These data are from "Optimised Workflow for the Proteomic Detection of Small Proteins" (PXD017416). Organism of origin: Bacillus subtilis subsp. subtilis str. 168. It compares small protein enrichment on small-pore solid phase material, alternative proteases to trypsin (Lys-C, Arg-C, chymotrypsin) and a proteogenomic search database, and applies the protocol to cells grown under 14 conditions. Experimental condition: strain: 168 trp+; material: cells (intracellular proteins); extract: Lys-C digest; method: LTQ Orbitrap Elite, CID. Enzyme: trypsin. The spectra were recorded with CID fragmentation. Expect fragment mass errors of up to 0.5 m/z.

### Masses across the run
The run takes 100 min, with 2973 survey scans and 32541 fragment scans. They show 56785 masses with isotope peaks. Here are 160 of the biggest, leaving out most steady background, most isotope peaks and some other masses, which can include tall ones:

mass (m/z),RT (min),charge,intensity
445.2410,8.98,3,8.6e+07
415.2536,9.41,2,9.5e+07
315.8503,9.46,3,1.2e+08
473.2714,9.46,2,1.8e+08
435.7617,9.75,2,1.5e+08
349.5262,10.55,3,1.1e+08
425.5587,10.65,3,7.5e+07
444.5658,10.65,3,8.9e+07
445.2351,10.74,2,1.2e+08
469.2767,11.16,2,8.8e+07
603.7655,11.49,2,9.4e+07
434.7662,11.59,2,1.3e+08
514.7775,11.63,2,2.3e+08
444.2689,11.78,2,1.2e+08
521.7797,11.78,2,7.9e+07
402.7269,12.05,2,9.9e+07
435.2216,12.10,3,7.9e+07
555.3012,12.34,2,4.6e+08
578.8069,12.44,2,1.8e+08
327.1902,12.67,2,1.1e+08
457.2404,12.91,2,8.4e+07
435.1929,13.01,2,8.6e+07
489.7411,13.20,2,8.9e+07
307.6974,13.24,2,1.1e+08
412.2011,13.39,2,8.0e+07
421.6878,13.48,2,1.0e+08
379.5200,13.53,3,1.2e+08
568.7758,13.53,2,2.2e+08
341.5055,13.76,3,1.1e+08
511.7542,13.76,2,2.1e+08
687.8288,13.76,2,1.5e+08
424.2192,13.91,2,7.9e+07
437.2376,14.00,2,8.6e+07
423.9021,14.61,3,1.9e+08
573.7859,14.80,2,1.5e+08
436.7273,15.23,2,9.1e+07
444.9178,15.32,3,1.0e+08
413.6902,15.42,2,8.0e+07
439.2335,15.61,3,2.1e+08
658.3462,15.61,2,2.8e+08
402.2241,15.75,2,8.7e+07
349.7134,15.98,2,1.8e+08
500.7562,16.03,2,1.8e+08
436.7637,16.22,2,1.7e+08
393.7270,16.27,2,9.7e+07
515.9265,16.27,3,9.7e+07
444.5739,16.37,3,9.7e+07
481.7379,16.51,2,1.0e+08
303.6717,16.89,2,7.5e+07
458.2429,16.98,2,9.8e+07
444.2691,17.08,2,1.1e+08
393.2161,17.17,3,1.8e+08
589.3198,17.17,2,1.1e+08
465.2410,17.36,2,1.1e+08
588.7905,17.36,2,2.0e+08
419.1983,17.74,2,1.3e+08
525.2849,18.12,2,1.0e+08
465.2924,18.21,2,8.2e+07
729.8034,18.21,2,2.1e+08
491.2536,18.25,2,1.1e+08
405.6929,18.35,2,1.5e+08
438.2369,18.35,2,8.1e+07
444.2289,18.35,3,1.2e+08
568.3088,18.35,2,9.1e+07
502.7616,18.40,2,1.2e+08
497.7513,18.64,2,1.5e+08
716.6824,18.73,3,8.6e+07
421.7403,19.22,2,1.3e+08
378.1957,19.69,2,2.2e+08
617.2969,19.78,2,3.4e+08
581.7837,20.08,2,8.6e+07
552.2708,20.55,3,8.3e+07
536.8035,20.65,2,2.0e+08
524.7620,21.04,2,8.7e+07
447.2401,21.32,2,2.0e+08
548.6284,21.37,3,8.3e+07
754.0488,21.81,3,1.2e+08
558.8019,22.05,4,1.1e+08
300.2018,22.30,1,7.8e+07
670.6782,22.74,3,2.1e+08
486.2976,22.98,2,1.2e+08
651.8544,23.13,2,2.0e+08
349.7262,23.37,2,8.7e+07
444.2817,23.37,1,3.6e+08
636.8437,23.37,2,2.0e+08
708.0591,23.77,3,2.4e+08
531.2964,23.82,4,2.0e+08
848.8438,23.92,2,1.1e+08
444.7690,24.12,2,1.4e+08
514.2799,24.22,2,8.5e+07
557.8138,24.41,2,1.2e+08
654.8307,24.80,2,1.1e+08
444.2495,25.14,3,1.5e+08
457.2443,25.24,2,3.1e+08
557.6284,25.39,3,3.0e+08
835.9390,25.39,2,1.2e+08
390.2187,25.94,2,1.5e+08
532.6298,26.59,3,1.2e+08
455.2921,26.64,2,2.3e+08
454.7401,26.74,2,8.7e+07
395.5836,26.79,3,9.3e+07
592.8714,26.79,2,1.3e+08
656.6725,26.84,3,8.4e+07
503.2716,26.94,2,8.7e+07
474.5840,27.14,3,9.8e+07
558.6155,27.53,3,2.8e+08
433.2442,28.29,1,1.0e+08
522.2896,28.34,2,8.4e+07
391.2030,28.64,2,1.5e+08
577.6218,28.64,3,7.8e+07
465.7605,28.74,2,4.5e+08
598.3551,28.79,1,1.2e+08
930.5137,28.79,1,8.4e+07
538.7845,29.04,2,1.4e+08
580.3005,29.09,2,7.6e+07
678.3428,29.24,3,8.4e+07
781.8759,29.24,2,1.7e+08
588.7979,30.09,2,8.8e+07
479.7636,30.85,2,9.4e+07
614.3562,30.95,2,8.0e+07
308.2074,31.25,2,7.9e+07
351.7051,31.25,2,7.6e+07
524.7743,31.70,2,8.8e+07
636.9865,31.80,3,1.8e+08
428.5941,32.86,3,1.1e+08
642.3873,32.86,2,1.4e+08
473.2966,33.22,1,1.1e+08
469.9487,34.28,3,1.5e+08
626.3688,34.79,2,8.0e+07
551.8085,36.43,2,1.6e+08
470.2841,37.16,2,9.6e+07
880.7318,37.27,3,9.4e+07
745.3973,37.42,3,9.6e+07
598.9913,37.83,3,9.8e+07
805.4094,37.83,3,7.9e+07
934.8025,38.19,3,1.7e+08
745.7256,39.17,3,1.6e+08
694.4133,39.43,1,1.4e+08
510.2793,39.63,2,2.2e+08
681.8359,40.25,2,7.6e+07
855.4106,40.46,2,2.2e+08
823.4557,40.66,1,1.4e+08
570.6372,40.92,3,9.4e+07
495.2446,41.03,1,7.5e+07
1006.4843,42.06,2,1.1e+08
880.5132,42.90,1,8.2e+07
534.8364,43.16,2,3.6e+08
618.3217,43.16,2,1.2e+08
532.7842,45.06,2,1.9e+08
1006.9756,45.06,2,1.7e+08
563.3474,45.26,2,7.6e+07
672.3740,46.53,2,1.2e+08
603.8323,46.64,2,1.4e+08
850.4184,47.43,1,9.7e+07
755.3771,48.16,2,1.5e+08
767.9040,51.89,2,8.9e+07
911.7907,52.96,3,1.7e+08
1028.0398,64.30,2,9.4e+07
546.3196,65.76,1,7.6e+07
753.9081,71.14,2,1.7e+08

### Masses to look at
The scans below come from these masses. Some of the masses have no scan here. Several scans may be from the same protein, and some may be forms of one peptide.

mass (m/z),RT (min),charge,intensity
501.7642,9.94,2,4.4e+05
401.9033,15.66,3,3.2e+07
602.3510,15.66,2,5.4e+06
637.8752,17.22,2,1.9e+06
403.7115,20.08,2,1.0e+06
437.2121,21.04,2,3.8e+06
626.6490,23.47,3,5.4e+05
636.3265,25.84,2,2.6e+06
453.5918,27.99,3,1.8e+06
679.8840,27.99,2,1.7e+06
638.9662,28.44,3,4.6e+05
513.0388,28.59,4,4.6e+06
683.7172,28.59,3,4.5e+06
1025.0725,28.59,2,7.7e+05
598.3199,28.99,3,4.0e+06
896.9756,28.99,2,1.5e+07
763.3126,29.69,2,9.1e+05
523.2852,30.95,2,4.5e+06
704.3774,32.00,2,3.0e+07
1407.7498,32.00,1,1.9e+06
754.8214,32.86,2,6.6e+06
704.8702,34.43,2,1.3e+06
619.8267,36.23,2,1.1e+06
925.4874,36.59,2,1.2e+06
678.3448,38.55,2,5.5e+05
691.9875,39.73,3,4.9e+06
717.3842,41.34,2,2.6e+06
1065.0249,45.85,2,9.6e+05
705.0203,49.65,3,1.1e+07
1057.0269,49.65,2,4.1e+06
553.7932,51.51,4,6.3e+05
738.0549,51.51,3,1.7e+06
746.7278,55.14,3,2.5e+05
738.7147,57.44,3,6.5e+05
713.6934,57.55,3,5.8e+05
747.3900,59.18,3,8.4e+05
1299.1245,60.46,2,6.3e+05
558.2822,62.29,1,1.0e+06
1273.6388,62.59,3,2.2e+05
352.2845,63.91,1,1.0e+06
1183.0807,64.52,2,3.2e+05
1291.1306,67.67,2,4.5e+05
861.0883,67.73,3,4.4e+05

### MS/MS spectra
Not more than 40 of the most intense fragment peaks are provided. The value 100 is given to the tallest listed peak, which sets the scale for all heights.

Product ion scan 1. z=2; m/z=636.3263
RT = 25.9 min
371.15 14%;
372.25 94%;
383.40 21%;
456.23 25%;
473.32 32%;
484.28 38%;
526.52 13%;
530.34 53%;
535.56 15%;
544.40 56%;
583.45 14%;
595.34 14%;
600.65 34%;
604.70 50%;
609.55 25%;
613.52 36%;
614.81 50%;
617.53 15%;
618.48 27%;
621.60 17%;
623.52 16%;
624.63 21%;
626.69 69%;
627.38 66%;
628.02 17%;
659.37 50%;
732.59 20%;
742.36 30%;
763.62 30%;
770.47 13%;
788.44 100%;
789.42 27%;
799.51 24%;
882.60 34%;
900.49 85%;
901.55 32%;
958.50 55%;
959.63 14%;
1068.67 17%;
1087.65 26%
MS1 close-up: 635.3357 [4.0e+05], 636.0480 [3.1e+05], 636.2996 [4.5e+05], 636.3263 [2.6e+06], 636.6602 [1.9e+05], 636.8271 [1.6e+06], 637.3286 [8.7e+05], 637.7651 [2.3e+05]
Suggested sequence: ALEGLEEGTPAGK
Conf.: firm
Close rivals: none
From: Orotidine 5'-phosphate decarboxylase (pyrF, P25971)
Fragment assignments:
mz,ion
371.15,b4
372.25,y4
456.23,y5-17 or a5
473.32,y5
484.28,b5
530.34,y6
544.40,y11(2+)
595.34,b6-18
627.38,p-18(2+)
659.37,y7
742.36,b7
770.47,y8-18
788.44,y8
789.42,y8+i
799.51,b8
900.49,b9
901.55,y9
958.50,y10
959.63,y10+i
1068.67,b11
1087.65,y11

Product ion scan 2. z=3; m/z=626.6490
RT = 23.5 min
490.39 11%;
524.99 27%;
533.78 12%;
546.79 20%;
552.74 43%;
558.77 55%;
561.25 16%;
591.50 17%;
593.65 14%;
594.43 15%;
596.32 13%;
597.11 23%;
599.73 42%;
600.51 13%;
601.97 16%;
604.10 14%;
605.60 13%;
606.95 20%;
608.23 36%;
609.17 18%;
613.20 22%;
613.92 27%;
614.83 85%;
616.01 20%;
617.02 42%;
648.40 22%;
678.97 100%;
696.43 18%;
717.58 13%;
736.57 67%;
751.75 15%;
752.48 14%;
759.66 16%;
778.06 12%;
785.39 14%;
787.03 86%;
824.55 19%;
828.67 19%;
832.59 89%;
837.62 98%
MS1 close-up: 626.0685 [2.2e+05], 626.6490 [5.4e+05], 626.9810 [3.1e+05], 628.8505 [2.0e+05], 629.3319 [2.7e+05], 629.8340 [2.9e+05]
Suggested sequence: GFTTDIGGRTSHSAIMAR
Conf.: firm
Close rivals: none
From: Phosphoenolpyruvate-protein phosphotransferase (ptsI, P08838)
Fragment assignments:
mz,ion
490.39,y4
558.77,y16(3+)
561.25,y5
648.40,y6
678.97,y13(2+)
736.57,y14(2+)
785.39,y7
787.03,y15(2+)
837.62,y16(2+)

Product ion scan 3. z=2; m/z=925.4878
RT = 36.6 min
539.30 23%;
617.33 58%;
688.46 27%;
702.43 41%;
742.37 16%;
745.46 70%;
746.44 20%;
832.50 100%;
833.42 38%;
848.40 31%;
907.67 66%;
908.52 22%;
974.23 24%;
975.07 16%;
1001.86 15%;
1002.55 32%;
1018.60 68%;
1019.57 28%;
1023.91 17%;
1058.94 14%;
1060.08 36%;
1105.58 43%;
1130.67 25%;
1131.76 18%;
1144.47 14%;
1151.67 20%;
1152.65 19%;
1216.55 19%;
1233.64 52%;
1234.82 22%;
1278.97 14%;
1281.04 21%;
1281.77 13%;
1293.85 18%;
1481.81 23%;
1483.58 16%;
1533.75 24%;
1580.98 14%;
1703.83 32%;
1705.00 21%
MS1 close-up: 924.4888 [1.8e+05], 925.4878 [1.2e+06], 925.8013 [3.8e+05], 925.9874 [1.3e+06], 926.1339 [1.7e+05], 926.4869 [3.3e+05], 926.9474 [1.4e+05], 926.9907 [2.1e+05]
Suggested sequence: (+57.02)-VIVSTYQAVSGAGNEAVK
Conf.: fair
Close rivals: none
From: Aspartate-semialdehyde dehydrogenase (asd, Q04797), if the peptide is right
Fragment assignments:
mz,ion
539.30,b5-18
617.33,y6
688.46,y7
702.43,b6-18
745.46,y8
746.44,y8+i
832.50,y9
833.42,y9+i
848.40,b7
1002.55,y11
1018.60,b9
1019.57,b9+i
1105.58,b10
1130.67,y12
1131.76,y12+i
1144.47,b11-18
1216.55,b12-17
1233.64,b12
1234.82,b12+i
1293.85,y13
1481.81,y15
1533.75,b15
1580.98,y16
1703.83,b17
1705.00,b17+i

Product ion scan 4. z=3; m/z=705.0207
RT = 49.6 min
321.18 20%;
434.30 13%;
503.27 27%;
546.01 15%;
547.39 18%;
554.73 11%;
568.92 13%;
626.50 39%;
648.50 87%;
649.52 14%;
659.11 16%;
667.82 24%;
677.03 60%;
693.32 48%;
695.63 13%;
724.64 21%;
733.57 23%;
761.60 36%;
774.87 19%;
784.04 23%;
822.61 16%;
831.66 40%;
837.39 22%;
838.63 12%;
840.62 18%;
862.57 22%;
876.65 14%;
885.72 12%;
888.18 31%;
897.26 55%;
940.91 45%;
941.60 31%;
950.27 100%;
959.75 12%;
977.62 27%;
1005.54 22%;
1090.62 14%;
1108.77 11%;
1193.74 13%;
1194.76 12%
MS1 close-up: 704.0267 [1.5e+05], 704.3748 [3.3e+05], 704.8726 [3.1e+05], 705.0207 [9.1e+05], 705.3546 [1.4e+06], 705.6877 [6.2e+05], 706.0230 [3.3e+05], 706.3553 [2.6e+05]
Suggested sequence: TLEDRNFEMDTLTLLSSK
Conf.: firm
Close rivals: none
From: Aspartate-semialdehyde dehydrogenase (asd, Q04797)
Fragment assignments:
mz,ion
321.18,y3
434.30,y4
503.27,b8(2+)
546.01,y10-18(2+)
547.39,y5
554.73,y10(2+)
568.92,b9(2+)
626.50,b10(2+)
648.50,y6
649.52,y6+i
667.82,b11-18(2+)
677.03,b11(2+)
693.32,y12(2+)
724.64,b12-18(2+)
733.57,b12(2+)
761.60,y7
774.87,b13-18(2+)
784.04,b13(2+)
831.66,b14-18(2+)
840.62,b14(2+)
862.57,y8
876.65,y15-18(2+) or b7
885.72,y15(2+)
888.18,b15-18(2+)
897.26,b15(2+)
940.91,b16(2+)
950.27,y16(2+)
977.62,y9
1005.54,b8
1090.62,y10-18
1108.77,y10

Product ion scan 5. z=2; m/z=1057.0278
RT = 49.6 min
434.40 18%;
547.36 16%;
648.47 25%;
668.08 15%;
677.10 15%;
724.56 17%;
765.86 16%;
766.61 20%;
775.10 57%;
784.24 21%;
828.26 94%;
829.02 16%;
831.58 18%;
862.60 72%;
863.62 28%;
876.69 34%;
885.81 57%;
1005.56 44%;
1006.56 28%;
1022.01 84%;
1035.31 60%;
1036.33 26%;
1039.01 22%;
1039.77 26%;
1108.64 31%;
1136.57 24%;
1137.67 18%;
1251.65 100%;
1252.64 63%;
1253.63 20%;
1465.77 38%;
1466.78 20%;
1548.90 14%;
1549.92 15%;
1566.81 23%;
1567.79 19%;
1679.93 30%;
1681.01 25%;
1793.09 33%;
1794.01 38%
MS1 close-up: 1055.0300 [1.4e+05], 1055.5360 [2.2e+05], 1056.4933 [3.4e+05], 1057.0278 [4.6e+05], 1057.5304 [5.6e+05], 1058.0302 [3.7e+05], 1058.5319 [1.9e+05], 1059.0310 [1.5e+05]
The same neutral mass as scan 4, at another charge and at about the same time. Recurring here: scan 4's b11(2+), b13(2+), y4, y5, y6, y8, y10 and y15(2+).
Suggested sequence: TLEDRNFEMDTLTLLSSK
Conf.: firm
Close rivals: none
From: Aspartate-semialdehyde dehydrogenase (asd, Q04797)
Fragment assignments:
mz,ion
434.40,y4
547.36,y5
648.47,y6
677.10,b11(2+)
724.56,b12-18(2+)
784.24,b13(2+)
828.26,y14(2+)
862.60,y8
863.62,y8+i
876.69,b7 or y15-18(2+)
885.81,y15(2+)
1005.56,b8
1006.56,b8+i
1108.64,y10
1136.57,b9
1137.67,b9+i
1251.65,b10
1252.64,b10+i
1465.77,b12
1466.78,b12+i
1548.90,b13-18
1549.92,b13-18+i
1566.81,b13
1567.79,b13+i
1679.93,b14
1681.01,b14+i
1793.09,b15
1794.01,b15+i

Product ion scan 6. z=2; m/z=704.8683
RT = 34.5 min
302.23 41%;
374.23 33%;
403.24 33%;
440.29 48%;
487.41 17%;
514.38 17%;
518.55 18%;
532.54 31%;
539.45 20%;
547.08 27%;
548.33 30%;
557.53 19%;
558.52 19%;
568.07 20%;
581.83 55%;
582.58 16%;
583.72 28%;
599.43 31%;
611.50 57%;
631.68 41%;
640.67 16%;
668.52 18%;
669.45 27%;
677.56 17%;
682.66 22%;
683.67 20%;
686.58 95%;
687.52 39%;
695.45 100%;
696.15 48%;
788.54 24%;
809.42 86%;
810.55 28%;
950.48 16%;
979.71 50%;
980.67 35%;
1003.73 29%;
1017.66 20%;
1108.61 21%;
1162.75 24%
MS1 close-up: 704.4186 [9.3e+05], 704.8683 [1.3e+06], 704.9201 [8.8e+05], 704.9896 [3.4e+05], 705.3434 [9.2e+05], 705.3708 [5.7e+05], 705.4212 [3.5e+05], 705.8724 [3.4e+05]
Suggested sequence: ELYSQTQ(+0.98)AILNK
Conf.: good
Close rivals: ELYSQ(+0.98)TQAILNK (speculative)
From: Aspartate-semialdehyde dehydrogenase (asd, Q04797)
Fragment assignments for the first candidate:
mz,ion
374.23,y3
487.41,y4
640.67,y11(2+)
687.52,y6
695.45,p-18(2+)
788.54,y7
1003.73,y9
1017.66,b9-18

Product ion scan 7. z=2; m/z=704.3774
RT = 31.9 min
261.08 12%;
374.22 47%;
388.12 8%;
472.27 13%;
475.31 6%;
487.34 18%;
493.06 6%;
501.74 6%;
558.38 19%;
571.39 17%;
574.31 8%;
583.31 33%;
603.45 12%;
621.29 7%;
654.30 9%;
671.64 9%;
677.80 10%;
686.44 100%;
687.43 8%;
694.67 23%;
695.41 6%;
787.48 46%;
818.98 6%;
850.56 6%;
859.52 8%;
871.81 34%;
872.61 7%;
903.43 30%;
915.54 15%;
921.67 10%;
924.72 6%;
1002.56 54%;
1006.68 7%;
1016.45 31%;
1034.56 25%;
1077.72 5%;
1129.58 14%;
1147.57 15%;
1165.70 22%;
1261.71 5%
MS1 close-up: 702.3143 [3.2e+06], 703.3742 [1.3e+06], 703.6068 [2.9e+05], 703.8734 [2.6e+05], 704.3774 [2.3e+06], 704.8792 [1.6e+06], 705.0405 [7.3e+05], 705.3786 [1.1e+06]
Suggested sequence: ELYSQTQAILNK
Conf.: firm
Close rivals: none
From: Aspartate-semialdehyde dehydrogenase (asd, Q04797)
Fragment assignments:
mz,ion
261.08,y2
374.22,y3
388.12,b3-18
475.31,b4-18
487.34,y4
501.74,y9(2+)
558.38,y5
574.31,y10-18(2+)
583.31,y10(2+)
621.29,b5
686.44,y6
687.43,y6+i
695.41,p-18(2+)
787.48,y7
850.56,b7
903.43,b8-18
915.54,y8
1002.56,y9
1016.45,b9-18
1034.56,b9
1129.58,b10-18
1147.57,b10
1165.70,y10

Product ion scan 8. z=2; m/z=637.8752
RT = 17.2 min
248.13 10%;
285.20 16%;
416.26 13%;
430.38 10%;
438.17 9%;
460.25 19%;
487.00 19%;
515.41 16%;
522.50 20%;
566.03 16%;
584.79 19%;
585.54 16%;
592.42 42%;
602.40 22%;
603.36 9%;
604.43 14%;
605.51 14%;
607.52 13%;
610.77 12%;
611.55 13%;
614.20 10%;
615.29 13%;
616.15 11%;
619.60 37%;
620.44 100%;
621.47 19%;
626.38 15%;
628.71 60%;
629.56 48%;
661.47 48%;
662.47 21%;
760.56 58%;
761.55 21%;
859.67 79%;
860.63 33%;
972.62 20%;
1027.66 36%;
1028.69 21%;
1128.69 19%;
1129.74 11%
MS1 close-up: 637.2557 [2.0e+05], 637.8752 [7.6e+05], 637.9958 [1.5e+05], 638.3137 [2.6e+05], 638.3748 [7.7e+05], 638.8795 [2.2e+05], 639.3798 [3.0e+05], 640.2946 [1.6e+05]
Suggested sequence: GSSAIVVGRSITK
Conf.: firm
Close rivals: none
From: Orotidine 5'-phosphate decarboxylase (pyrF, P25971)
Fragment assignments:
mz,ion
248.13,y2
285.20,b4-18
416.26,b5
430.38,y4-18 or y8(2+)
487.00,y9(2+)
515.41,b6
522.50,y10(2+)
566.03,y11(2+)
604.43,y5
628.71,p-18(2+)
661.47,y6
662.47,y6+i
760.56,y7
761.55,y7+i
859.67,y8
860.63,y8+i
972.62,y9
1027.66,b11
1028.69,b11+i
1128.69,b12
1129.74,b12+i

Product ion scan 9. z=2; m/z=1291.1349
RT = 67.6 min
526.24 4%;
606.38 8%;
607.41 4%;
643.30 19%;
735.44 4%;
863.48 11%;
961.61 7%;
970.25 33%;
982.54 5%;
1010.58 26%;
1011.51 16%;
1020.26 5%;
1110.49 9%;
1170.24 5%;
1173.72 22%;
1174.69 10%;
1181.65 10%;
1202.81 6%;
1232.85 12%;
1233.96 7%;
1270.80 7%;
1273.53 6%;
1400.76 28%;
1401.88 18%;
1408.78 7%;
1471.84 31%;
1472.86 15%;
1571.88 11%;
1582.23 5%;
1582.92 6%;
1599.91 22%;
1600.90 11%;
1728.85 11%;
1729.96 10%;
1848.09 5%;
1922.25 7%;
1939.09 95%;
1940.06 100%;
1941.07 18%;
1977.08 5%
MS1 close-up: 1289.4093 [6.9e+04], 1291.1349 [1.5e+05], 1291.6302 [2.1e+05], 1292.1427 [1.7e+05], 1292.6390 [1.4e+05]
Suggested sequence: LEEGDVPLEQAINYFQEGMALSK
Conf.: good
Close rivals: none
From: Exodeoxyribonuclease 7 small subunit (xseB, P54522)
Fragment assignments:
mz,ion
526.24,b5-18
606.38,y6
643.30,b6
735.44,y7
863.48,y8
970.25,y17(2+)
982.54,b9
1010.58,y9
1011.51,y9+i
1110.49,b10
1170.24,y21(2+)
1173.72,y10
1174.69,y10+i
1181.65,b11
1270.80,y11-17
1400.76,y12
1401.88,y12+i
1408.78,b13
1471.84,y13
1472.86,y13+i
1571.88,b14
1582.92,y14-17
1599.91,y14
1600.90,y14+i
1728.85,y15
1729.96,y15+i
1939.09,y17
1940.06,y17+i

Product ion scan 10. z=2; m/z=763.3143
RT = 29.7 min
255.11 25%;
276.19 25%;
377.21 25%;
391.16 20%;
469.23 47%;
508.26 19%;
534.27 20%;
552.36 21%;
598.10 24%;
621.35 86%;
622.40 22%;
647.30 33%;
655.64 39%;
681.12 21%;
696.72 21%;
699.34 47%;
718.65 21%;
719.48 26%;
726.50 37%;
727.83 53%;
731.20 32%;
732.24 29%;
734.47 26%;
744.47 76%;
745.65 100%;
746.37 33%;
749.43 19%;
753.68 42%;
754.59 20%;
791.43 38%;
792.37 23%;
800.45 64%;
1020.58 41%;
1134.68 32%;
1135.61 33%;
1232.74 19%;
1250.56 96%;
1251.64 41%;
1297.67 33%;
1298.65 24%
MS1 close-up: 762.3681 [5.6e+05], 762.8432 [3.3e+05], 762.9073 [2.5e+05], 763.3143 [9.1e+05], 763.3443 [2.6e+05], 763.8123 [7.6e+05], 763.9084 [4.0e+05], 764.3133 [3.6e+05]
Suggested sequence: FQDN(+0.98)GYTFEEM(+15.99)K
Conf.: firm
Close rivals: none
From: Aspartate-semialdehyde dehydrogenase (asd, Q04797)
Fragment assignments:
mz,ion
276.19,b2
391.16,b3
534.27,y4-18
552.36,y4
681.12,y11-18(2+)
699.34,y5
726.50,b6
800.45,y6
1020.58,y8
1135.61,y9
1250.56,y10
1251.64,y10+i

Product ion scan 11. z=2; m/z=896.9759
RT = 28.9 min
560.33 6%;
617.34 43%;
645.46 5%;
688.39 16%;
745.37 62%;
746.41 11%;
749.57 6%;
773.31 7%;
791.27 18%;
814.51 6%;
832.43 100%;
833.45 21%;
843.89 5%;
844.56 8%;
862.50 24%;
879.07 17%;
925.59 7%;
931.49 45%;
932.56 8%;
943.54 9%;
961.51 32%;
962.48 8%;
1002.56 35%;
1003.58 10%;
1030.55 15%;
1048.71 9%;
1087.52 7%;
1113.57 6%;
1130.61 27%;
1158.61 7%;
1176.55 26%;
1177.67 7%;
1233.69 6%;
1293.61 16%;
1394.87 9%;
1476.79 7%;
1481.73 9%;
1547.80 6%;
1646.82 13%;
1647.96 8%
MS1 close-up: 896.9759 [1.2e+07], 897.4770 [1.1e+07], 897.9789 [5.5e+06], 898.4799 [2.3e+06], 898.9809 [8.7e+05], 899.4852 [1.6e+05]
Suggested sequence: VIVSTYQAVSGAGNEAVK
Conf.: firm
Close rivals: none
From: Aspartate-semialdehyde dehydrogenase (asd, Q04797)
Fragment assignments:
mz,ion
560.33,y5
617.34,y6
645.46,b6-18
688.39,y7
745.37,y8
746.41,y8+i
773.31,b7-18
791.27,b7 or y16(2+)
814.51,y9-18
832.43,y9
833.45,y9+i
844.56,b8-18
862.50,b8
931.49,y10
932.56,y10+i
943.54,b9-18
961.51,b9
962.48,b9+i
1002.56,y11
1003.58,y11+i
1030.55,b10-18
1048.71,b10
1087.52,b11-18
1113.57,y12-17
1130.61,y12
1158.61,b12-18
1176.55,b12
1177.67,b12+i
1233.69,b13
1293.61,y13
1394.87,y14
1476.79,b15
1481.73,y15
1547.80,b16
1646.82,b17
1647.96,b17+i

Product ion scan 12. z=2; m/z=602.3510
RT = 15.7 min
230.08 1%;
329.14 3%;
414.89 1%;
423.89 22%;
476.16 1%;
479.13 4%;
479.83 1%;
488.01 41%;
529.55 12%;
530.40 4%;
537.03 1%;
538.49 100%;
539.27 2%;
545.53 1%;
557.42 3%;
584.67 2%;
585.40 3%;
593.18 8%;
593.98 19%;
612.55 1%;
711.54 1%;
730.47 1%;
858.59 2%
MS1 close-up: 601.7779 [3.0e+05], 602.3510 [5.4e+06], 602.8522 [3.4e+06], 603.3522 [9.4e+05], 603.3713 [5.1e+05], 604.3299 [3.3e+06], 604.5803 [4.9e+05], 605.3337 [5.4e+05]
Suggested sequence: NDVFVGRIRK
Conf.: firm
Close rivals: none
From: Aspartate-semialdehyde dehydrogenase (asd, Q04797)
Fragment assignments:
mz,ion
329.14,b3
488.01,y8(2+)
529.55,b9(2+)
557.42,b5-18
593.18,p-18(2+)

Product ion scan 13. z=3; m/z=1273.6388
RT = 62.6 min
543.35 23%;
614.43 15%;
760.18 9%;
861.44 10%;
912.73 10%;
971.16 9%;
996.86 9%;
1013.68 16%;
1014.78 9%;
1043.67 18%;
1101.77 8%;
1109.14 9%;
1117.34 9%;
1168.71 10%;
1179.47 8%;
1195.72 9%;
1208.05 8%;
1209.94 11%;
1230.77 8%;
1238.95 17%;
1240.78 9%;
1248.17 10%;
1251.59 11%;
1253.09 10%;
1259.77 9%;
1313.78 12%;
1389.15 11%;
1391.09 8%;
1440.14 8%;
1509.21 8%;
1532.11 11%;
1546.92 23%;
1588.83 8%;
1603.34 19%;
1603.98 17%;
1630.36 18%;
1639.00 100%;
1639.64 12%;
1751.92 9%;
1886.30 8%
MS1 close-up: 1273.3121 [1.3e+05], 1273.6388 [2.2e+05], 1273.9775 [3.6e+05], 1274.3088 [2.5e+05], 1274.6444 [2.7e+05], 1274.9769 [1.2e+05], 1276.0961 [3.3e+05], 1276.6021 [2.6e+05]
Suggested sequence: GQELTVQEASPESFEGVN(+0.98)IALFSAGGSVSQALAPEAVK
Conf.: tentative
Close rivals: none
From: Aspartate-semialdehyde dehydrogenase (asd, Q04797), if the peptide is right
Fragment assignments:
mz,ion
543.35,y5
614.43,y6
1013.68,y10
1014.78,y10+i
1043.67,b10
1251.59,b12-18
1313.78,y14
1389.15,y28(2+)
1546.92,b31(2+)
1603.34,b32(2+)
1639.00,b33(2+)
1751.92,b35(2+)

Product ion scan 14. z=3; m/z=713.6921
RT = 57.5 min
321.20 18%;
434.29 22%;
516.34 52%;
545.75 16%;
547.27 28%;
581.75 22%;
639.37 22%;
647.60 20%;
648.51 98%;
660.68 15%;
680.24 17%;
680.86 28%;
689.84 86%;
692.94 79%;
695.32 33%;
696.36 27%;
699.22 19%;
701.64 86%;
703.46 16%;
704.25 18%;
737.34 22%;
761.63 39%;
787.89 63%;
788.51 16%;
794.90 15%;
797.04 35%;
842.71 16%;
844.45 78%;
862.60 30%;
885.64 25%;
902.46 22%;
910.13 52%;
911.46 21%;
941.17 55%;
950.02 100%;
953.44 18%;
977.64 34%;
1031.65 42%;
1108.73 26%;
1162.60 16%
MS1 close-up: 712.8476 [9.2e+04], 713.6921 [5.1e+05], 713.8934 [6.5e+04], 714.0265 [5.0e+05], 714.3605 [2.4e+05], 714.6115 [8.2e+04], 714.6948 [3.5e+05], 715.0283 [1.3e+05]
Against scan 5, this peptide measures about 26.01 Da heavier. Shared peaks include scan 5's y4, y5, y6, y8, y10 and y15(2+). Shifted by that mass, divided by the ion's charge: that scan's b8 to 1031.65, b9 to 1162.60, b11(2+) to 689.84, b13(2+) to 797.04.
Suggested sequence: (+26.02)-TLEDRNFEMDTLTLLSSK
Conf.: fair
Close rivals: none
From: Aspartate-semialdehyde dehydrogenase (asd, Q04797), if the peptide is right
Fragment assignments:
mz,ion
321.20,y3
434.29,y4
516.34,b8(2+)
547.27,y5
581.75,b9(2+)
639.37,b10(2+)
648.51,y6
680.86,b11-18(2+)
689.84,b11(2+)
692.94,y12(2+)
737.34,b6-18 or b12-18(2+)
761.63,y7
797.04,b13(2+)
862.60,y8
885.64,y15(2+)
902.46,b7
910.13,b15(2+)
950.02,y16(2+)
953.44,b16(2+)
977.64,y9
1031.65,b8
1108.73,y10
1162.60,b9

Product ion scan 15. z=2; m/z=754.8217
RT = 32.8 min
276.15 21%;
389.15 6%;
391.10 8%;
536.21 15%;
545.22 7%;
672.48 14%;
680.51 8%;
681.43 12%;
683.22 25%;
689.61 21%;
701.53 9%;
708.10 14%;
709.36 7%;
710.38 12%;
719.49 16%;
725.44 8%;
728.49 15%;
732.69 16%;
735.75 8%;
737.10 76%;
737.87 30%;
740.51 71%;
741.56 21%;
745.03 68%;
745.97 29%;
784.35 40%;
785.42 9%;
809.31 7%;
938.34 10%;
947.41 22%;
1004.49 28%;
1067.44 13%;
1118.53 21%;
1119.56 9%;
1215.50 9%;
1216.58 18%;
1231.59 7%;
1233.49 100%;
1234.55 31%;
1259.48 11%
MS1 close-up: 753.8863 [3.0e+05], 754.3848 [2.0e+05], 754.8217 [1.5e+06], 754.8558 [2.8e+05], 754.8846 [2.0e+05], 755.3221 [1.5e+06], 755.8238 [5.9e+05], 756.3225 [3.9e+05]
Relative to scan 10, this peptide measures about 16.99 Da lighter. Recurring here: scan 10's b2 and b3. Moved by the same mass: that scan's y9 to 1118.53, y10 to 1233.49.
Suggested sequence: FQDNGYTFEEMK
Conf.: firm
Close rivals: none
From: Aspartate-semialdehyde dehydrogenase (asd, Q04797)
Fragment assignments:
mz,ion
276.15,b2
389.15,y3-18
391.10,b3
536.21,y4
545.22,b5-17
672.48,y11-18(2+)
681.43,y11(2+)
683.22,y5
725.44,b6
784.35,y6
785.42,y6+i
809.31,b7-17
947.41,y7
1004.49,y8
1118.53,y9
1119.56,y9+i
1215.50,y10-18
1231.59,b10
1233.49,y10
1234.55,y10+i

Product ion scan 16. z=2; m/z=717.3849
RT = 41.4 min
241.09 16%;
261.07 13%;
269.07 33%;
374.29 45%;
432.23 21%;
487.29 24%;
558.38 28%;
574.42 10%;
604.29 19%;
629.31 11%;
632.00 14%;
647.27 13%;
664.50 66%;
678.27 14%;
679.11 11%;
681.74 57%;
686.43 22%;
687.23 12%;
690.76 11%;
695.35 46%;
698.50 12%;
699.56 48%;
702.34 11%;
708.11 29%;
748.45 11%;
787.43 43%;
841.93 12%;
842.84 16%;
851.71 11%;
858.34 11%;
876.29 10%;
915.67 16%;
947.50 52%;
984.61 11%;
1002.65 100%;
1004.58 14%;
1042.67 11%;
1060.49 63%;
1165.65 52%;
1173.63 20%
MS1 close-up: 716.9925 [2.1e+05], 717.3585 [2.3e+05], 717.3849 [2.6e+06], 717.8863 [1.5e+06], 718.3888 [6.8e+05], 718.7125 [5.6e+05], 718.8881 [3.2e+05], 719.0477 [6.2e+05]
Compared with scan 7, the neutral mass is about 26.02 Da heavier. Recurring here: that scan's y3, y4, y5, y6, y7, y8, y9 and y10. Moved by the same mass: scan 7's b5 to 647.27, b7 to 876.29, b9 to 1060.49, b10 to 1173.63.
Suggested sequence: (+26.02)-ELYSQTQAILNK
Conf.: good
Close rivals: none
From: Aspartate-semialdehyde dehydrogenase (asd, Q04797)
Fragment assignments:
mz,ion
241.09,a2
261.07,y2
269.07,b2
374.29,y3
432.23,b3
487.29,y4
558.38,y5
574.42,y10-18(2+)
629.31,b5-18
647.27,b5
686.43,y6
687.23,y6+i
748.45,b6
787.43,y7
858.34,b7-18
876.29,b7
915.67,y8
947.50,b8
984.61,y9-18
1002.65,y9
1060.49,b9
1165.65,y10
1173.63,b10

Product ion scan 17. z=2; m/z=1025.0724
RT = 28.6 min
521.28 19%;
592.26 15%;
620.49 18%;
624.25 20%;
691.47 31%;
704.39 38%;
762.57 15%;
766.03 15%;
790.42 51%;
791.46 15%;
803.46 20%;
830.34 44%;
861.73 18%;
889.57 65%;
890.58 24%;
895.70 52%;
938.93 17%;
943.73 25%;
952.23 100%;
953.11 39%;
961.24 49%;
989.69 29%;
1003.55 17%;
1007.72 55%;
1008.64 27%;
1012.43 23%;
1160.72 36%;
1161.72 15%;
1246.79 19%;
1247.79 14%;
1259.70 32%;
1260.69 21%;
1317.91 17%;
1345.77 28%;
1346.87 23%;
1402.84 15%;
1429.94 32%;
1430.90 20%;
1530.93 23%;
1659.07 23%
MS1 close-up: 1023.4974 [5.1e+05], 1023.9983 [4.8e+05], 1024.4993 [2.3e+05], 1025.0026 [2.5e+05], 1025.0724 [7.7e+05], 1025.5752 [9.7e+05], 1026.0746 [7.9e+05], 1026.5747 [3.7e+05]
Suggested sequence: GRGLHVAVVGATGAVGQQMLK
Conf.: firm
Close rivals: none
From: Aspartate-semialdehyde dehydrogenase (asd, Q04797)
Fragment assignments:
mz,ion
521.28,b5
620.49,b6
691.47,b7
704.39,y6
762.57,a8
766.03,b17(2+)
790.42,b8
791.46,b8+i
803.46,y7
830.34,b18(2+)
889.57,b9
890.58,b9+i
895.70,b19(2+)
952.23,b20(2+)
989.69,a11
1160.72,y12
1161.72,y12+i
1246.79,b14
1247.79,b14+i
1259.70,y13
1260.69,y13+i
1345.77,b15
1346.87,b15+i
1402.84,b16
1429.94,y15
1430.90,y15+i
1530.93,b17
1659.07,b18

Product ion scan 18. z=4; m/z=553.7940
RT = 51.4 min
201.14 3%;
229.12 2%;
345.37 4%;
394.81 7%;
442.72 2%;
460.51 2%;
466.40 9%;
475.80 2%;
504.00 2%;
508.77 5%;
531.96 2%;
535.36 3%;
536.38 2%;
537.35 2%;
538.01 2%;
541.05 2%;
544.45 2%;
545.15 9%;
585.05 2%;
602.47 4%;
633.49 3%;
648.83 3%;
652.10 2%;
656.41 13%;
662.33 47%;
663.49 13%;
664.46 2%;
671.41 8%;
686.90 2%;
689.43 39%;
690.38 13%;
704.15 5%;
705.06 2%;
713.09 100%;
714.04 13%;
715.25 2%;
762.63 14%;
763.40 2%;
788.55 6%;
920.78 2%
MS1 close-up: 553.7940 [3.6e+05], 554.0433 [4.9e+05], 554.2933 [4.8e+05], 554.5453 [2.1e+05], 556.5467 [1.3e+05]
Suggested sequence: DLDRANGFHLWVVSDNLLK
Conf.: firm
Close rivals: none
From: Aspartate-semialdehyde dehydrogenase (asd, Q04797)
Fragment assignments:
mz,ion
201.14,a2
345.37,y6(2+)
394.81,y7(2+)
602.47,y5
662.33,y11(2+) or y17(3+)
671.41,y6-18
689.43,y6
690.38,y6+i
704.15,b12-18(2+)
713.09,b12(2+)
762.63,b13(2+)
788.55,y7

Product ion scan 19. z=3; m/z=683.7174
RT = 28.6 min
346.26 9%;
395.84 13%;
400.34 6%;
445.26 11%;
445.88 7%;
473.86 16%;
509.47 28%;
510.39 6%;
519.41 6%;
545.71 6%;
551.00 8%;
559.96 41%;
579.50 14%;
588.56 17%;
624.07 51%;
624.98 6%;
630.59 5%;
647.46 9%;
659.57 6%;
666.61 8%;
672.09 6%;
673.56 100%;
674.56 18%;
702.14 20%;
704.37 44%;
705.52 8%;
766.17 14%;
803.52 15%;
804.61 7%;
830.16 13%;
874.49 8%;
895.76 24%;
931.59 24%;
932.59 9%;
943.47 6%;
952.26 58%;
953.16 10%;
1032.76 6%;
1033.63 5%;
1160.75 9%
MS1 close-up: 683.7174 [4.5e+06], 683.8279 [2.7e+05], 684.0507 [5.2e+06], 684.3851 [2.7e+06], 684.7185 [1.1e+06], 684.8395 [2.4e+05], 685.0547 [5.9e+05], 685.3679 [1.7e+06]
Same neutral mass as scan 17, at another charge and at about the same time. Shared peaks include that scan's b17(2+), b18(2+), b19(2+), b20(2+), y6, y7 and y12.
Suggested sequence: GRGLHVAVVGATGAVGQQMLK
Conf.: firm
Close rivals: none
From: Aspartate-semialdehyde dehydrogenase (asd, Q04797)
Fragment assignments:
mz,ion
346.26,b7(2+)
395.84,b8(2+)
445.26,b9(2+)
473.86,b10(2+)
509.47,b11(2+)
519.41,y4
551.00,b12-18(2+)
559.96,b12(2+)
579.50,b13-18(2+)
588.56,b13(2+)
624.07,b14(2+)
630.59,y13(2+)
647.46,y5
673.56,b15(2+)
702.14,b16(2+)
704.37,y6
705.52,y6+i
766.17,b17(2+)
803.52,y7
804.61,y7+i
830.16,b18(2+)
874.49,y8
895.76,b19(2+)
931.59,y9
932.59,y9+i
952.26,b20(2+)
1032.76,y10
1033.63,y10+i
1160.75,y12

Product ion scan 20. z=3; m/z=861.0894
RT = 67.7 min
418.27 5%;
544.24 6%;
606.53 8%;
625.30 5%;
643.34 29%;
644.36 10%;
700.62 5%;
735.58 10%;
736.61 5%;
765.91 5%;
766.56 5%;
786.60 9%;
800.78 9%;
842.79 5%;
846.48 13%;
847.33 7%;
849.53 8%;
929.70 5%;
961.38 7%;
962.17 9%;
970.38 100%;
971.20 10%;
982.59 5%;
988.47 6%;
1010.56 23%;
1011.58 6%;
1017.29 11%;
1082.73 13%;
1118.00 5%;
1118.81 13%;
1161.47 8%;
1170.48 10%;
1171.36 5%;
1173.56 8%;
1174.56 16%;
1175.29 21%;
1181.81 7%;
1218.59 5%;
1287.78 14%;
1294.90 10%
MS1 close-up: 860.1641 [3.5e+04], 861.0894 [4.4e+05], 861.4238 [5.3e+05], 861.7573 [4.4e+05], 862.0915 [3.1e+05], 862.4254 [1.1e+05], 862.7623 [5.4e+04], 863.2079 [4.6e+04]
The same neutral mass as scan 9, at another charge and at about the same time. The peaks in common include scan 9's b9, b11, y6, y7, y9, y10, y17(2+) and y21(2+).
Suggested sequence: LEEGDVPLEQAINYFQEGMALSK
Conf.: firm
Close rivals: none
From: Exodeoxyribonuclease 7 small subunit (xseB, P54522)
Fragment assignments:
mz,ion
418.27,y4
544.24,b5
606.53,y6
625.30,b6-18
643.34,b6
644.36,b6+i
735.58,y7
786.60,b14(2+)
800.78,y14(2+)
846.48,y8-17
847.33,y8-17+i
961.38,y17-18(2+)
970.38,y17(2+)
982.59,b9
1010.56,y9
1011.58,y9+i
1017.29,b18(2+)
1082.73,b19(2+) or a10
1161.47,y21-18(2+)
1170.48,y21(2+)
1173.56,y10
1174.56,b21(2+)
1181.81,b11
1287.78,y11
1294.90,b12

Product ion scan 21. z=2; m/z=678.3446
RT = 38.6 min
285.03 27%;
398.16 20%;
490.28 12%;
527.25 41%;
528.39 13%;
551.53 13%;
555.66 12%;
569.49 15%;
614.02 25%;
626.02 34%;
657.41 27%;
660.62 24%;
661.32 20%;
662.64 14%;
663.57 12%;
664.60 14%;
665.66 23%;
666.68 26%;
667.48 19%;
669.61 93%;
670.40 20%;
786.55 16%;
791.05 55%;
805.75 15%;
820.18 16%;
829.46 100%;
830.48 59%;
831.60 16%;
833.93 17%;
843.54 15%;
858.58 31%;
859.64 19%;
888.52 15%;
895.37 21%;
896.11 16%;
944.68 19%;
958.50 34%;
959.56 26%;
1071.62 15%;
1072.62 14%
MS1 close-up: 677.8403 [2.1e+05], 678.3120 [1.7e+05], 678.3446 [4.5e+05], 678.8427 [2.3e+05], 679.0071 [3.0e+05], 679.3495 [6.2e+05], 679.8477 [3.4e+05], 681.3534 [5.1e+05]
Suggested sequence: no confident match

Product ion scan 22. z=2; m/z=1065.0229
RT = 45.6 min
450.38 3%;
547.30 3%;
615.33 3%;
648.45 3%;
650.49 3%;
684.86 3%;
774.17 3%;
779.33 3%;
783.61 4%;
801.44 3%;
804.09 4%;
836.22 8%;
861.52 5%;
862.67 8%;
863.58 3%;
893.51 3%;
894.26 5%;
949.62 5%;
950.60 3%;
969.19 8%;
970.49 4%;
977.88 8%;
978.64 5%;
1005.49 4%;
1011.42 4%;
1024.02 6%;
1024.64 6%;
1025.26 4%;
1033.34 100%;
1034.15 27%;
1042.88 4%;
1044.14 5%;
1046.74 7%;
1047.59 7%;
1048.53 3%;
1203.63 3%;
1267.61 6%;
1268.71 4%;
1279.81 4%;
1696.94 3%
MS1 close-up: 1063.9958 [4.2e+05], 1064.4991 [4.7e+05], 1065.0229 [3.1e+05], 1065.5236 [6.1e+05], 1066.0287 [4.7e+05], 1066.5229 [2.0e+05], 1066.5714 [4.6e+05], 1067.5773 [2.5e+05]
Relative to scan 5, the neutral mass is about 15.99 Da heavier. The peaks in common include scan 5's b8, y5, y6 and y8. Shifted by that mass, divided by the ion's charge: scan 5's b10 to 1267.61, y14(2+) to 836.22, y15(2+) to 893.51.
Suggested sequence: TLEDRNFEM(+15.99)DTLTLLSSK
Conf.: good
Close rivals: none
From: Aspartate-semialdehyde dehydrogenase (asd, Q04797)
Fragment assignments:
mz,ion
547.30,y5
615.33,b5
648.45,y6
836.22,y14(2+)
862.67,y8
863.58,y8+i
893.51,y15(2+)
1005.49,b8
1267.61,b10
1268.71,b10+i

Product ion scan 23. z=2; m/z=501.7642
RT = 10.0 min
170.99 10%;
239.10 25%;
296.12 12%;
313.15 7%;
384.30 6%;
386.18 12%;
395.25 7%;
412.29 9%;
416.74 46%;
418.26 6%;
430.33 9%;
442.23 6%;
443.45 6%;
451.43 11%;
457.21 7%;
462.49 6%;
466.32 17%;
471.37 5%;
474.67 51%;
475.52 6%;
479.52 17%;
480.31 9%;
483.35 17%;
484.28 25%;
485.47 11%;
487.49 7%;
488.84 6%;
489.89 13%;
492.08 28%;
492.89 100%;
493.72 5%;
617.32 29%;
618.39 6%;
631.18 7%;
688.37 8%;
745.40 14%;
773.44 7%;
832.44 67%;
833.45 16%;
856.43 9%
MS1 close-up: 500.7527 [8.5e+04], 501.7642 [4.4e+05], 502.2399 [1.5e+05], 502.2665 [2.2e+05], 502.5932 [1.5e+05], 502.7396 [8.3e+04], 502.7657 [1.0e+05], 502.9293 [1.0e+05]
Relative to scan 11, the neutral mass is about 790.42 Da lighter. Shared peaks include scan 11's y6, y7, y8 and y9. Moved by the same mass: that scan's b9 to 170.99 (b2 here), b12 to 386.18 (b5 here), b17 to 856.43 (b10 here).
Suggested sequence: AVSGAGNEAVK
Conf.: firm
Close rivals: none
From: Aspartate-semialdehyde dehydrogenase (asd, Q04797)
Fragment assignments:
mz,ion
170.99,b2
386.18,b5
416.74,y9(2+)
457.21,y10-18(2+)
466.32,y10(2+)
492.89,p-18(2+)
617.32,y6
618.39,y6+i
688.37,y7
745.40,y8
832.44,y9
833.45,y9+i
856.43,b10

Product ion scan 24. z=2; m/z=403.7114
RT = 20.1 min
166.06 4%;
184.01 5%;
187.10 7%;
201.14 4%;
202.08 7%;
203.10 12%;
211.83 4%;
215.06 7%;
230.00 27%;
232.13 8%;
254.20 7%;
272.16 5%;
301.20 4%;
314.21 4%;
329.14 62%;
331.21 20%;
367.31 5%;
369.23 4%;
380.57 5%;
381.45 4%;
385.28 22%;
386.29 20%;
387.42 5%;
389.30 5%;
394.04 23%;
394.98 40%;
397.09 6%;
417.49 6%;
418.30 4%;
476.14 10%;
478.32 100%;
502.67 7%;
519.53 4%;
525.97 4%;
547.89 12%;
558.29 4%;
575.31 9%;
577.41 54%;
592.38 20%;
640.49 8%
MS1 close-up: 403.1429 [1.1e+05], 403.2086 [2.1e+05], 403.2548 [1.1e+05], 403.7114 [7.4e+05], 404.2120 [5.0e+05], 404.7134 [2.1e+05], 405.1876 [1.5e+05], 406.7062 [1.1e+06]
Suggested sequence: NDVFVGR
Conf.: good
Close rivals: none
From: Aspartate-semialdehyde dehydrogenase (asd, Q04797)
Fragment assignments:
mz,ion
202.08,a2
215.06,y2-17
230.00,b2
232.13,y2
301.20,a3
314.21,y3-17
329.14,b3
331.21,y3
394.98,p-18(2+)
476.14,b4
478.32,y4
558.29,b5-17
575.31,b5
577.41,y5

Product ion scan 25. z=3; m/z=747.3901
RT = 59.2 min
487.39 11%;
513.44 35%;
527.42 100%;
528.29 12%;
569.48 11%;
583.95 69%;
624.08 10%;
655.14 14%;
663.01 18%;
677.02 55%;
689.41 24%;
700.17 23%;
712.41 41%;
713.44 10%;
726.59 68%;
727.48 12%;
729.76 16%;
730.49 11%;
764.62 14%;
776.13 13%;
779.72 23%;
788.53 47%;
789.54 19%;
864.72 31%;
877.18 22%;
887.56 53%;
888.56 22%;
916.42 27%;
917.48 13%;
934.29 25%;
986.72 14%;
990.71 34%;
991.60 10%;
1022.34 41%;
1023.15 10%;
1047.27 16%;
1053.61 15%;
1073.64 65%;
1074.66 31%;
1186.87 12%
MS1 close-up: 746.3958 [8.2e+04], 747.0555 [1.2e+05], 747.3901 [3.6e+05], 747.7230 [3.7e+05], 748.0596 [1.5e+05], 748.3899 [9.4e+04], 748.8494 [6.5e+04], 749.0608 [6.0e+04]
Suggested sequence: (+27.99)-DLDRANGFHLWVVSDNLLK
Conf.: fair
Close rivals: none
From: Aspartate-semialdehyde dehydrogenase (asd, Q04797), if the peptide is right
Fragment assignments:
mz,ion
487.39,y4
689.41,y6
764.62,y13(2+)
788.53,y7
789.54,y7+i
887.56,y8
888.56,y8+i
1073.64,y9
1074.66,y9+i
1186.87,y10

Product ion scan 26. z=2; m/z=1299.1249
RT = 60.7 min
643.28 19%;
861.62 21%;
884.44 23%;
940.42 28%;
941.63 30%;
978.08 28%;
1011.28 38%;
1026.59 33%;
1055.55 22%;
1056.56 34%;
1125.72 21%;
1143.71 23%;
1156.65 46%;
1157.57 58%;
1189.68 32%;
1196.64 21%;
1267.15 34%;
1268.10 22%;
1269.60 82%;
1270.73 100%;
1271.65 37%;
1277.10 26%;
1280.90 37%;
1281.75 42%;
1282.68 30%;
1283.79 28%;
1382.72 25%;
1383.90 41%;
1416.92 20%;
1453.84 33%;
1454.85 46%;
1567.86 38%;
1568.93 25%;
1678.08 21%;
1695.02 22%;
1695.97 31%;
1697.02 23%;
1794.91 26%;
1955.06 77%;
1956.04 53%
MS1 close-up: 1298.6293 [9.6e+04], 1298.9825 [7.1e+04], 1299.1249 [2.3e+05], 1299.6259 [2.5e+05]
Relative to scan 9, the neutral mass is about 15.98 Da heavier. The peaks in common include scan 9's b6. Shifted by that mass, divided by the ion's charge: that scan's y9 to 1026.59, y10 to 1189.68, y12 to 1416.92, y17 to 1955.06, y17(2+) to 978.08.
Suggested sequence: LEEGDVPLEQAINYFQEGM(+15.99)ALSK
Conf.: tentative
Close rivals: none
From: Exodeoxyribonuclease 7 small subunit (xseB, P54522), if the peptide is right
Fragment assignments:
mz,ion
643.28,b6
861.62,y8-18
978.08,y17(2+)
1026.59,y9
1189.68,y10
1416.92,y12
1955.06,y17
1956.04,y17+i

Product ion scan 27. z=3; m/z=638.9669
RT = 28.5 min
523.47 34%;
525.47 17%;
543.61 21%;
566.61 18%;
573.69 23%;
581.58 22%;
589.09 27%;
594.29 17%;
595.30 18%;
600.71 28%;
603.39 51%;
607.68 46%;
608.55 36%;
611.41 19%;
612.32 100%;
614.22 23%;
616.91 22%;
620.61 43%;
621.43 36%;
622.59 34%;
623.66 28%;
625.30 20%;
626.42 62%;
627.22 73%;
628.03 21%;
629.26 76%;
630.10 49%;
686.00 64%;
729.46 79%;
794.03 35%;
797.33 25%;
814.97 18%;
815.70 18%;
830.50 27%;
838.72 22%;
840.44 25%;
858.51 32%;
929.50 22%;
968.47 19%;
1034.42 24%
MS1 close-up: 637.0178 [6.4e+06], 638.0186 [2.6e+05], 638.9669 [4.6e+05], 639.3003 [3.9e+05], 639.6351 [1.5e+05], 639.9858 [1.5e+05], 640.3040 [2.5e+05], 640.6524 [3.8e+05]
Suggested sequence: QAEESGLDGVVC(+57.02)SVHEAK
Conf.: good
Close rivals: none
From: Orotidine 5'-phosphate decarboxylase (pyrF, P25971)
Fragment assignments:
mz,ion
543.61,y10(2+) or b11(2+)
600.71,y11(2+)
686.00,y13(2+)
729.46,y14(2+)
794.03,y15(2+)
830.50,y7 or b8
840.44,b16-18(2+)
858.51,y16(2+)
929.50,y8
968.47,b10-18

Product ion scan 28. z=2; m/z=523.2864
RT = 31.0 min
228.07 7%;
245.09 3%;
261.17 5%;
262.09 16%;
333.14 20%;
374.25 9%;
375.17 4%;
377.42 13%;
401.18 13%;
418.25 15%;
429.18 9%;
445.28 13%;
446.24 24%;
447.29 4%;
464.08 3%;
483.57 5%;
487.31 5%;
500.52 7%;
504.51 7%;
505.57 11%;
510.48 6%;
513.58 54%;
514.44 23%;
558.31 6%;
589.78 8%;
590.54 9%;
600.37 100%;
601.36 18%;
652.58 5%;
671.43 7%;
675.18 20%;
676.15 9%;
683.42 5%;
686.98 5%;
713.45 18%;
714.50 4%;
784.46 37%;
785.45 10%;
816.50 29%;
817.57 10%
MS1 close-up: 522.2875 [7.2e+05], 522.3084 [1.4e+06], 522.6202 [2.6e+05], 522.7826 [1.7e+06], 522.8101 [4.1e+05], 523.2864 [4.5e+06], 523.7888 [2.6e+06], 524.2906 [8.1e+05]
Suggested sequence: FNAIPQIDK
Conf.: firm
Close rivals: none
From: Aspartate-semialdehyde dehydrogenase (asd, Q04797)
Fragment assignments:
mz,ion
262.09,y2 or b2
333.14,b3
418.25,a4
429.18,b4-17
446.24,b4
447.29,b4+i
600.37,y5
601.36,y5+i
671.43,b6
713.45,y6
714.50,y6+i
784.46,y7
785.45,y7+i

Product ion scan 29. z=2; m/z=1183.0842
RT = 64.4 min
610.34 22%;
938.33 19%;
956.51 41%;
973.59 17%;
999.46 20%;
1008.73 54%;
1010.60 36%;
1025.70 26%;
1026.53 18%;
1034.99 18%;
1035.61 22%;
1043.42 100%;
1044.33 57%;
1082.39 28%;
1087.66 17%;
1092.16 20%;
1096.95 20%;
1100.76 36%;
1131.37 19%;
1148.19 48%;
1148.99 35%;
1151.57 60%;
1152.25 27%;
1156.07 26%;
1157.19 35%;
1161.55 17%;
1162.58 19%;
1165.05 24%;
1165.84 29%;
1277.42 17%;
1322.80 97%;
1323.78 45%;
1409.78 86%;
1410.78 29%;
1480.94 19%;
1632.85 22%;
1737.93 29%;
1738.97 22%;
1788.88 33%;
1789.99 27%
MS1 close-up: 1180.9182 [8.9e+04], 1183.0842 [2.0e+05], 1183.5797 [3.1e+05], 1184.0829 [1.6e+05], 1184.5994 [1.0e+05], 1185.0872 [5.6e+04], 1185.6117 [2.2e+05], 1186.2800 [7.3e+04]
Suggested sequence: GQELTVQEASPESFEGVNIALF
Conf.: good
Close rivals: none
From: Aspartate-semialdehyde dehydrogenase (asd, Q04797)
Fragment assignments:
mz,ion
610.34,b6-18
956.51,b9
1025.70,b10-18
1043.42,b10
1044.33,b10+i
1322.80,y12
1323.78,y12+i
1409.78,y13
1410.78,y13+i
1480.94,y14
1632.85,b15
1737.93,y16
1738.97,y16+i
1788.88,b17
1789.99,b17+i

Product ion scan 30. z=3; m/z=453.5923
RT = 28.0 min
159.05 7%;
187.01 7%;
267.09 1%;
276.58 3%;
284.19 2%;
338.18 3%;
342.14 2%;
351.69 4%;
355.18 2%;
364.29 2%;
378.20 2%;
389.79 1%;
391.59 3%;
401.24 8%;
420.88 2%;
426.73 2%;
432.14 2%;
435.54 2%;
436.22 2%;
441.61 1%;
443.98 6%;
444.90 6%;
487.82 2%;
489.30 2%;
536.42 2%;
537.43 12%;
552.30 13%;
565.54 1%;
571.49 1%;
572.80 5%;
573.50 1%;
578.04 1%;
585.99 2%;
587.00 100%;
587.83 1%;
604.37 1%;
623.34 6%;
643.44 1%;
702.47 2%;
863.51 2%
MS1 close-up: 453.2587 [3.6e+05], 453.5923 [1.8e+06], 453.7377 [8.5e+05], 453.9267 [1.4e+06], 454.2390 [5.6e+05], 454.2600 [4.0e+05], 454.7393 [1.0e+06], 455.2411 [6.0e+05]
Suggested sequence: SVVVRTLDIGGDK
Conf.: good
Close rivals: none
From: Phosphoenolpyruvate-protein phosphotransferase (ptsI, P08838)
Fragment assignments:
mz,ion
159.05,a2
187.01,b2
391.59,y11(3+)
487.82,y9(2+)
537.43,y10(2+)
587.00,y11(2+)

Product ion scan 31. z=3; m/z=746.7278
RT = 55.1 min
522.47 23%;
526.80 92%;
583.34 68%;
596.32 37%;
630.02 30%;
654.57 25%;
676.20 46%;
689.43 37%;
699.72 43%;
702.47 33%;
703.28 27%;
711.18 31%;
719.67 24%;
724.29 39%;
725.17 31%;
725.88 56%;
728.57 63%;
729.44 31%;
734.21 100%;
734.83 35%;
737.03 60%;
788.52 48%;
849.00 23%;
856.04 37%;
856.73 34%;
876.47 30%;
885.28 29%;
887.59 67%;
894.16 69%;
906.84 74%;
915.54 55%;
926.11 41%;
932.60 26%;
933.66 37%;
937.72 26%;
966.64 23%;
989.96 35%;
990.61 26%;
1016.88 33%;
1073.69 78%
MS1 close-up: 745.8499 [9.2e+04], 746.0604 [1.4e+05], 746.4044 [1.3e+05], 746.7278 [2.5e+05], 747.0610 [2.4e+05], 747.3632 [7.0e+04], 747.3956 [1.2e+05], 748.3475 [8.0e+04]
Relative to scan 18, this peptide measures about 26.01 Da heavier. Recurring here: scan 18's y6 and y7. Moved by the same mass, divided by the ion's charge: scan 18's b12(2+) to 725.88.
Suggested sequence: (+26.02)-DLDRANGFHLWVVSDNLLK
Conf.: fair
Close rivals: none
From: Aspartate-semialdehyde dehydrogenase (asd, Q04797), if the peptide is right
Fragment assignments:
mz,ion
526.80,b9(2+)
583.34,b10(2+)
689.43,y6
725.88,b12(2+)
788.52,y7
876.47,b15(2+)
887.59,y8
915.54,b8
933.66,b16(2+)
989.96,b17(2+)
1073.69,y9

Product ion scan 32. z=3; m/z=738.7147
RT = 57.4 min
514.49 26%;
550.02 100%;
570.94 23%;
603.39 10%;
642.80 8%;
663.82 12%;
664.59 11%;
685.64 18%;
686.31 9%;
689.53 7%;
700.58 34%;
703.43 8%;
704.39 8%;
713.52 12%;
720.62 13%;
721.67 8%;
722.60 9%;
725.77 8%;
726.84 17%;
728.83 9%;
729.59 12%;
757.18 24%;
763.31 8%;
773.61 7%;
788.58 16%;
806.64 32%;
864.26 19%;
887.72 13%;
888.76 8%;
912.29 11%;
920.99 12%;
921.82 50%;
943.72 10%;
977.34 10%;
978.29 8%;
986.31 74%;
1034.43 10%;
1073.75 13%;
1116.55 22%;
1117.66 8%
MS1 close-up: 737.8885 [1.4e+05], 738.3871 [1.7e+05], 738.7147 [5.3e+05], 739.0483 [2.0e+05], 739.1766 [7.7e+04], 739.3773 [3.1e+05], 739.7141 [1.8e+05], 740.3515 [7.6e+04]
Suggested sequence: DLDRAN(+0.98)GFHLWVVSDNLLK as its M+1 isotope
Conf.: good
Close rivals: none
From: Aspartate-semialdehyde dehydrogenase (asd, Q04797)
Fragment assignments:
mz,ion
514.49,b9(2+)
570.94,b10(2+)
663.82,b11(2+)
686.31,b6
689.53,y6
713.52,b12(2+)
763.31,b13(2+)
788.58,y7
806.64,b14(2+)
864.26,b15(2+)
887.72,y8
888.76,y8+i
920.99,b16(2+)
1034.43,b18(2+)
1073.75,y9

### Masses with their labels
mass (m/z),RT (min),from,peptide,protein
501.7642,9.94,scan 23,AVSGAGNEAVK,asd
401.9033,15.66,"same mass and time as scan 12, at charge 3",NDVFVGRIRK,asd
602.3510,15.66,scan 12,NDVFVGRIRK,asd
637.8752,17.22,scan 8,GSSAIVVGRSITK,pyrF
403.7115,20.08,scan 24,NDVFVGR,asd
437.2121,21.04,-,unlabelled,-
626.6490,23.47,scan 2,GFTTDIGGRTSHSAIMAR,ptsI
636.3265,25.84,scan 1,ALEGLEEGTPAGK,pyrF
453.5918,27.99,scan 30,SVVVRTLDIGGDK,ptsI
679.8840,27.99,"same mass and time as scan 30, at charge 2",SVVVRTLDIGGDK,ptsI
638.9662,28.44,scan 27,QAEESGLDGVVC(+57.02)SVHEAK,pyrF
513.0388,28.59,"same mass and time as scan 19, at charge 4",GRGLHVAVVGATGAVGQQMLK,asd
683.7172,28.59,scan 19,GRGLHVAVVGATGAVGQQMLK,asd
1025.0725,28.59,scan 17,GRGLHVAVVGATGAVGQQMLK,asd
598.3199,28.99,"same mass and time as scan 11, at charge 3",VIVSTYQAVSGAGNEAVK,asd
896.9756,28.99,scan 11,VIVSTYQAVSGAGNEAVK,asd
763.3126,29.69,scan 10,FQDN(+0.98)GYTFEEM(+15.99)K,asd
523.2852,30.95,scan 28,FNAIPQIDK,asd
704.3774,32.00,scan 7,ELYSQTQAILNK,asd
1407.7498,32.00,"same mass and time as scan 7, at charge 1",ELYSQTQAILNK,asd
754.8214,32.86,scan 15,FQDNGYTFEEMK,asd
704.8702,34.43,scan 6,ELYSQTQ(+0.98)AILNK (site uncertain),asd
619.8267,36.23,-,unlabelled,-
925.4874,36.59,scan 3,(+57.02)-VIVSTYQAVSGAGNEAVK (uncertain),"asd, if the peptide is right"
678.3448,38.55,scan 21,unlabelled,-
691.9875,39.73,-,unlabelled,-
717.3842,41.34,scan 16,(+26.02)-ELYSQTQAILNK,asd
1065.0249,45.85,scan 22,TLEDRNFEM(+15.99)DTLTLLSSK,asd
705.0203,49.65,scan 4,TLEDRNFEMDTLTLLSSK,asd
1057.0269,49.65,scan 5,TLEDRNFEMDTLTLLSSK,asd
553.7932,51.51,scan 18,DLDRANGFHLWVVSDNLLK,asd
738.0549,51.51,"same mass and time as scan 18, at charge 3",DLDRANGFHLWVVSDNLLK,asd
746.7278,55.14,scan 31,(+26.02)-DLDRANGFHLWVVSDNLLK (uncertain),"asd, if the peptide is right"
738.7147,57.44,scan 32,DLDRAN(+0.98)GFHLWVVSDNLLK as its M+1 isotope,asd
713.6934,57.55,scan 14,(+26.02)-TLEDRNFEMDTLTLLSSK (uncertain),"asd, if the peptide is right"
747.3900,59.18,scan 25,(+27.99)-DLDRANGFHLWVVSDNLLK (uncertain),"asd, if the peptide is right"
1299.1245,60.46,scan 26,LEEGDVPLEQAINYFQEGM(+15.99)ALSK (uncertain),"xseB, if the peptide is right"
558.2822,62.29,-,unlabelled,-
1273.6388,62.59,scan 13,GQELTVQEASPESFEGVN(+0.98)IALFSAGGSVSQALAPEAVK (only a guess),"asd, if the peptide is right"
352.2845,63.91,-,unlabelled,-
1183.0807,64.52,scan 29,GQELTVQEASPESFEGVNIALF,asd
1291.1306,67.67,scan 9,LEEGDVPLEQAINYFQEGMALSK,xseB
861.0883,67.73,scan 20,LEEGDVPLEQAINYFQEGMALSK,xseB

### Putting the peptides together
- Scans 1, 8 and 27: 3 peptides of Orotidine 5'-phosphate decarboxylase (pyrF, P25971). These scans cover residues 99-111, 150-167 and 207-219 of its 239 residues.
- Scans 2 and 30: 2 peptides of Phosphoenolpyruvate-protein phosphotransferase (ptsI, P08838). These scans cover residues 178-195 and 328-340 of its 570 residues.
- Scans 4, 5, 6, 7, 10, 11, 12, 15, 16, 17, 18, 19, 22, 23, 24, 28, 29 and 32: 11 peptides of Aspartate-semialdehyde dehydrogenase (asd, Q04797). These scans cover residues 2-40, 51-72, 151-180, 201-221 and 299-327 of its 346 residues. Scans 3, 13, 14, 25 and 31 may belong here too.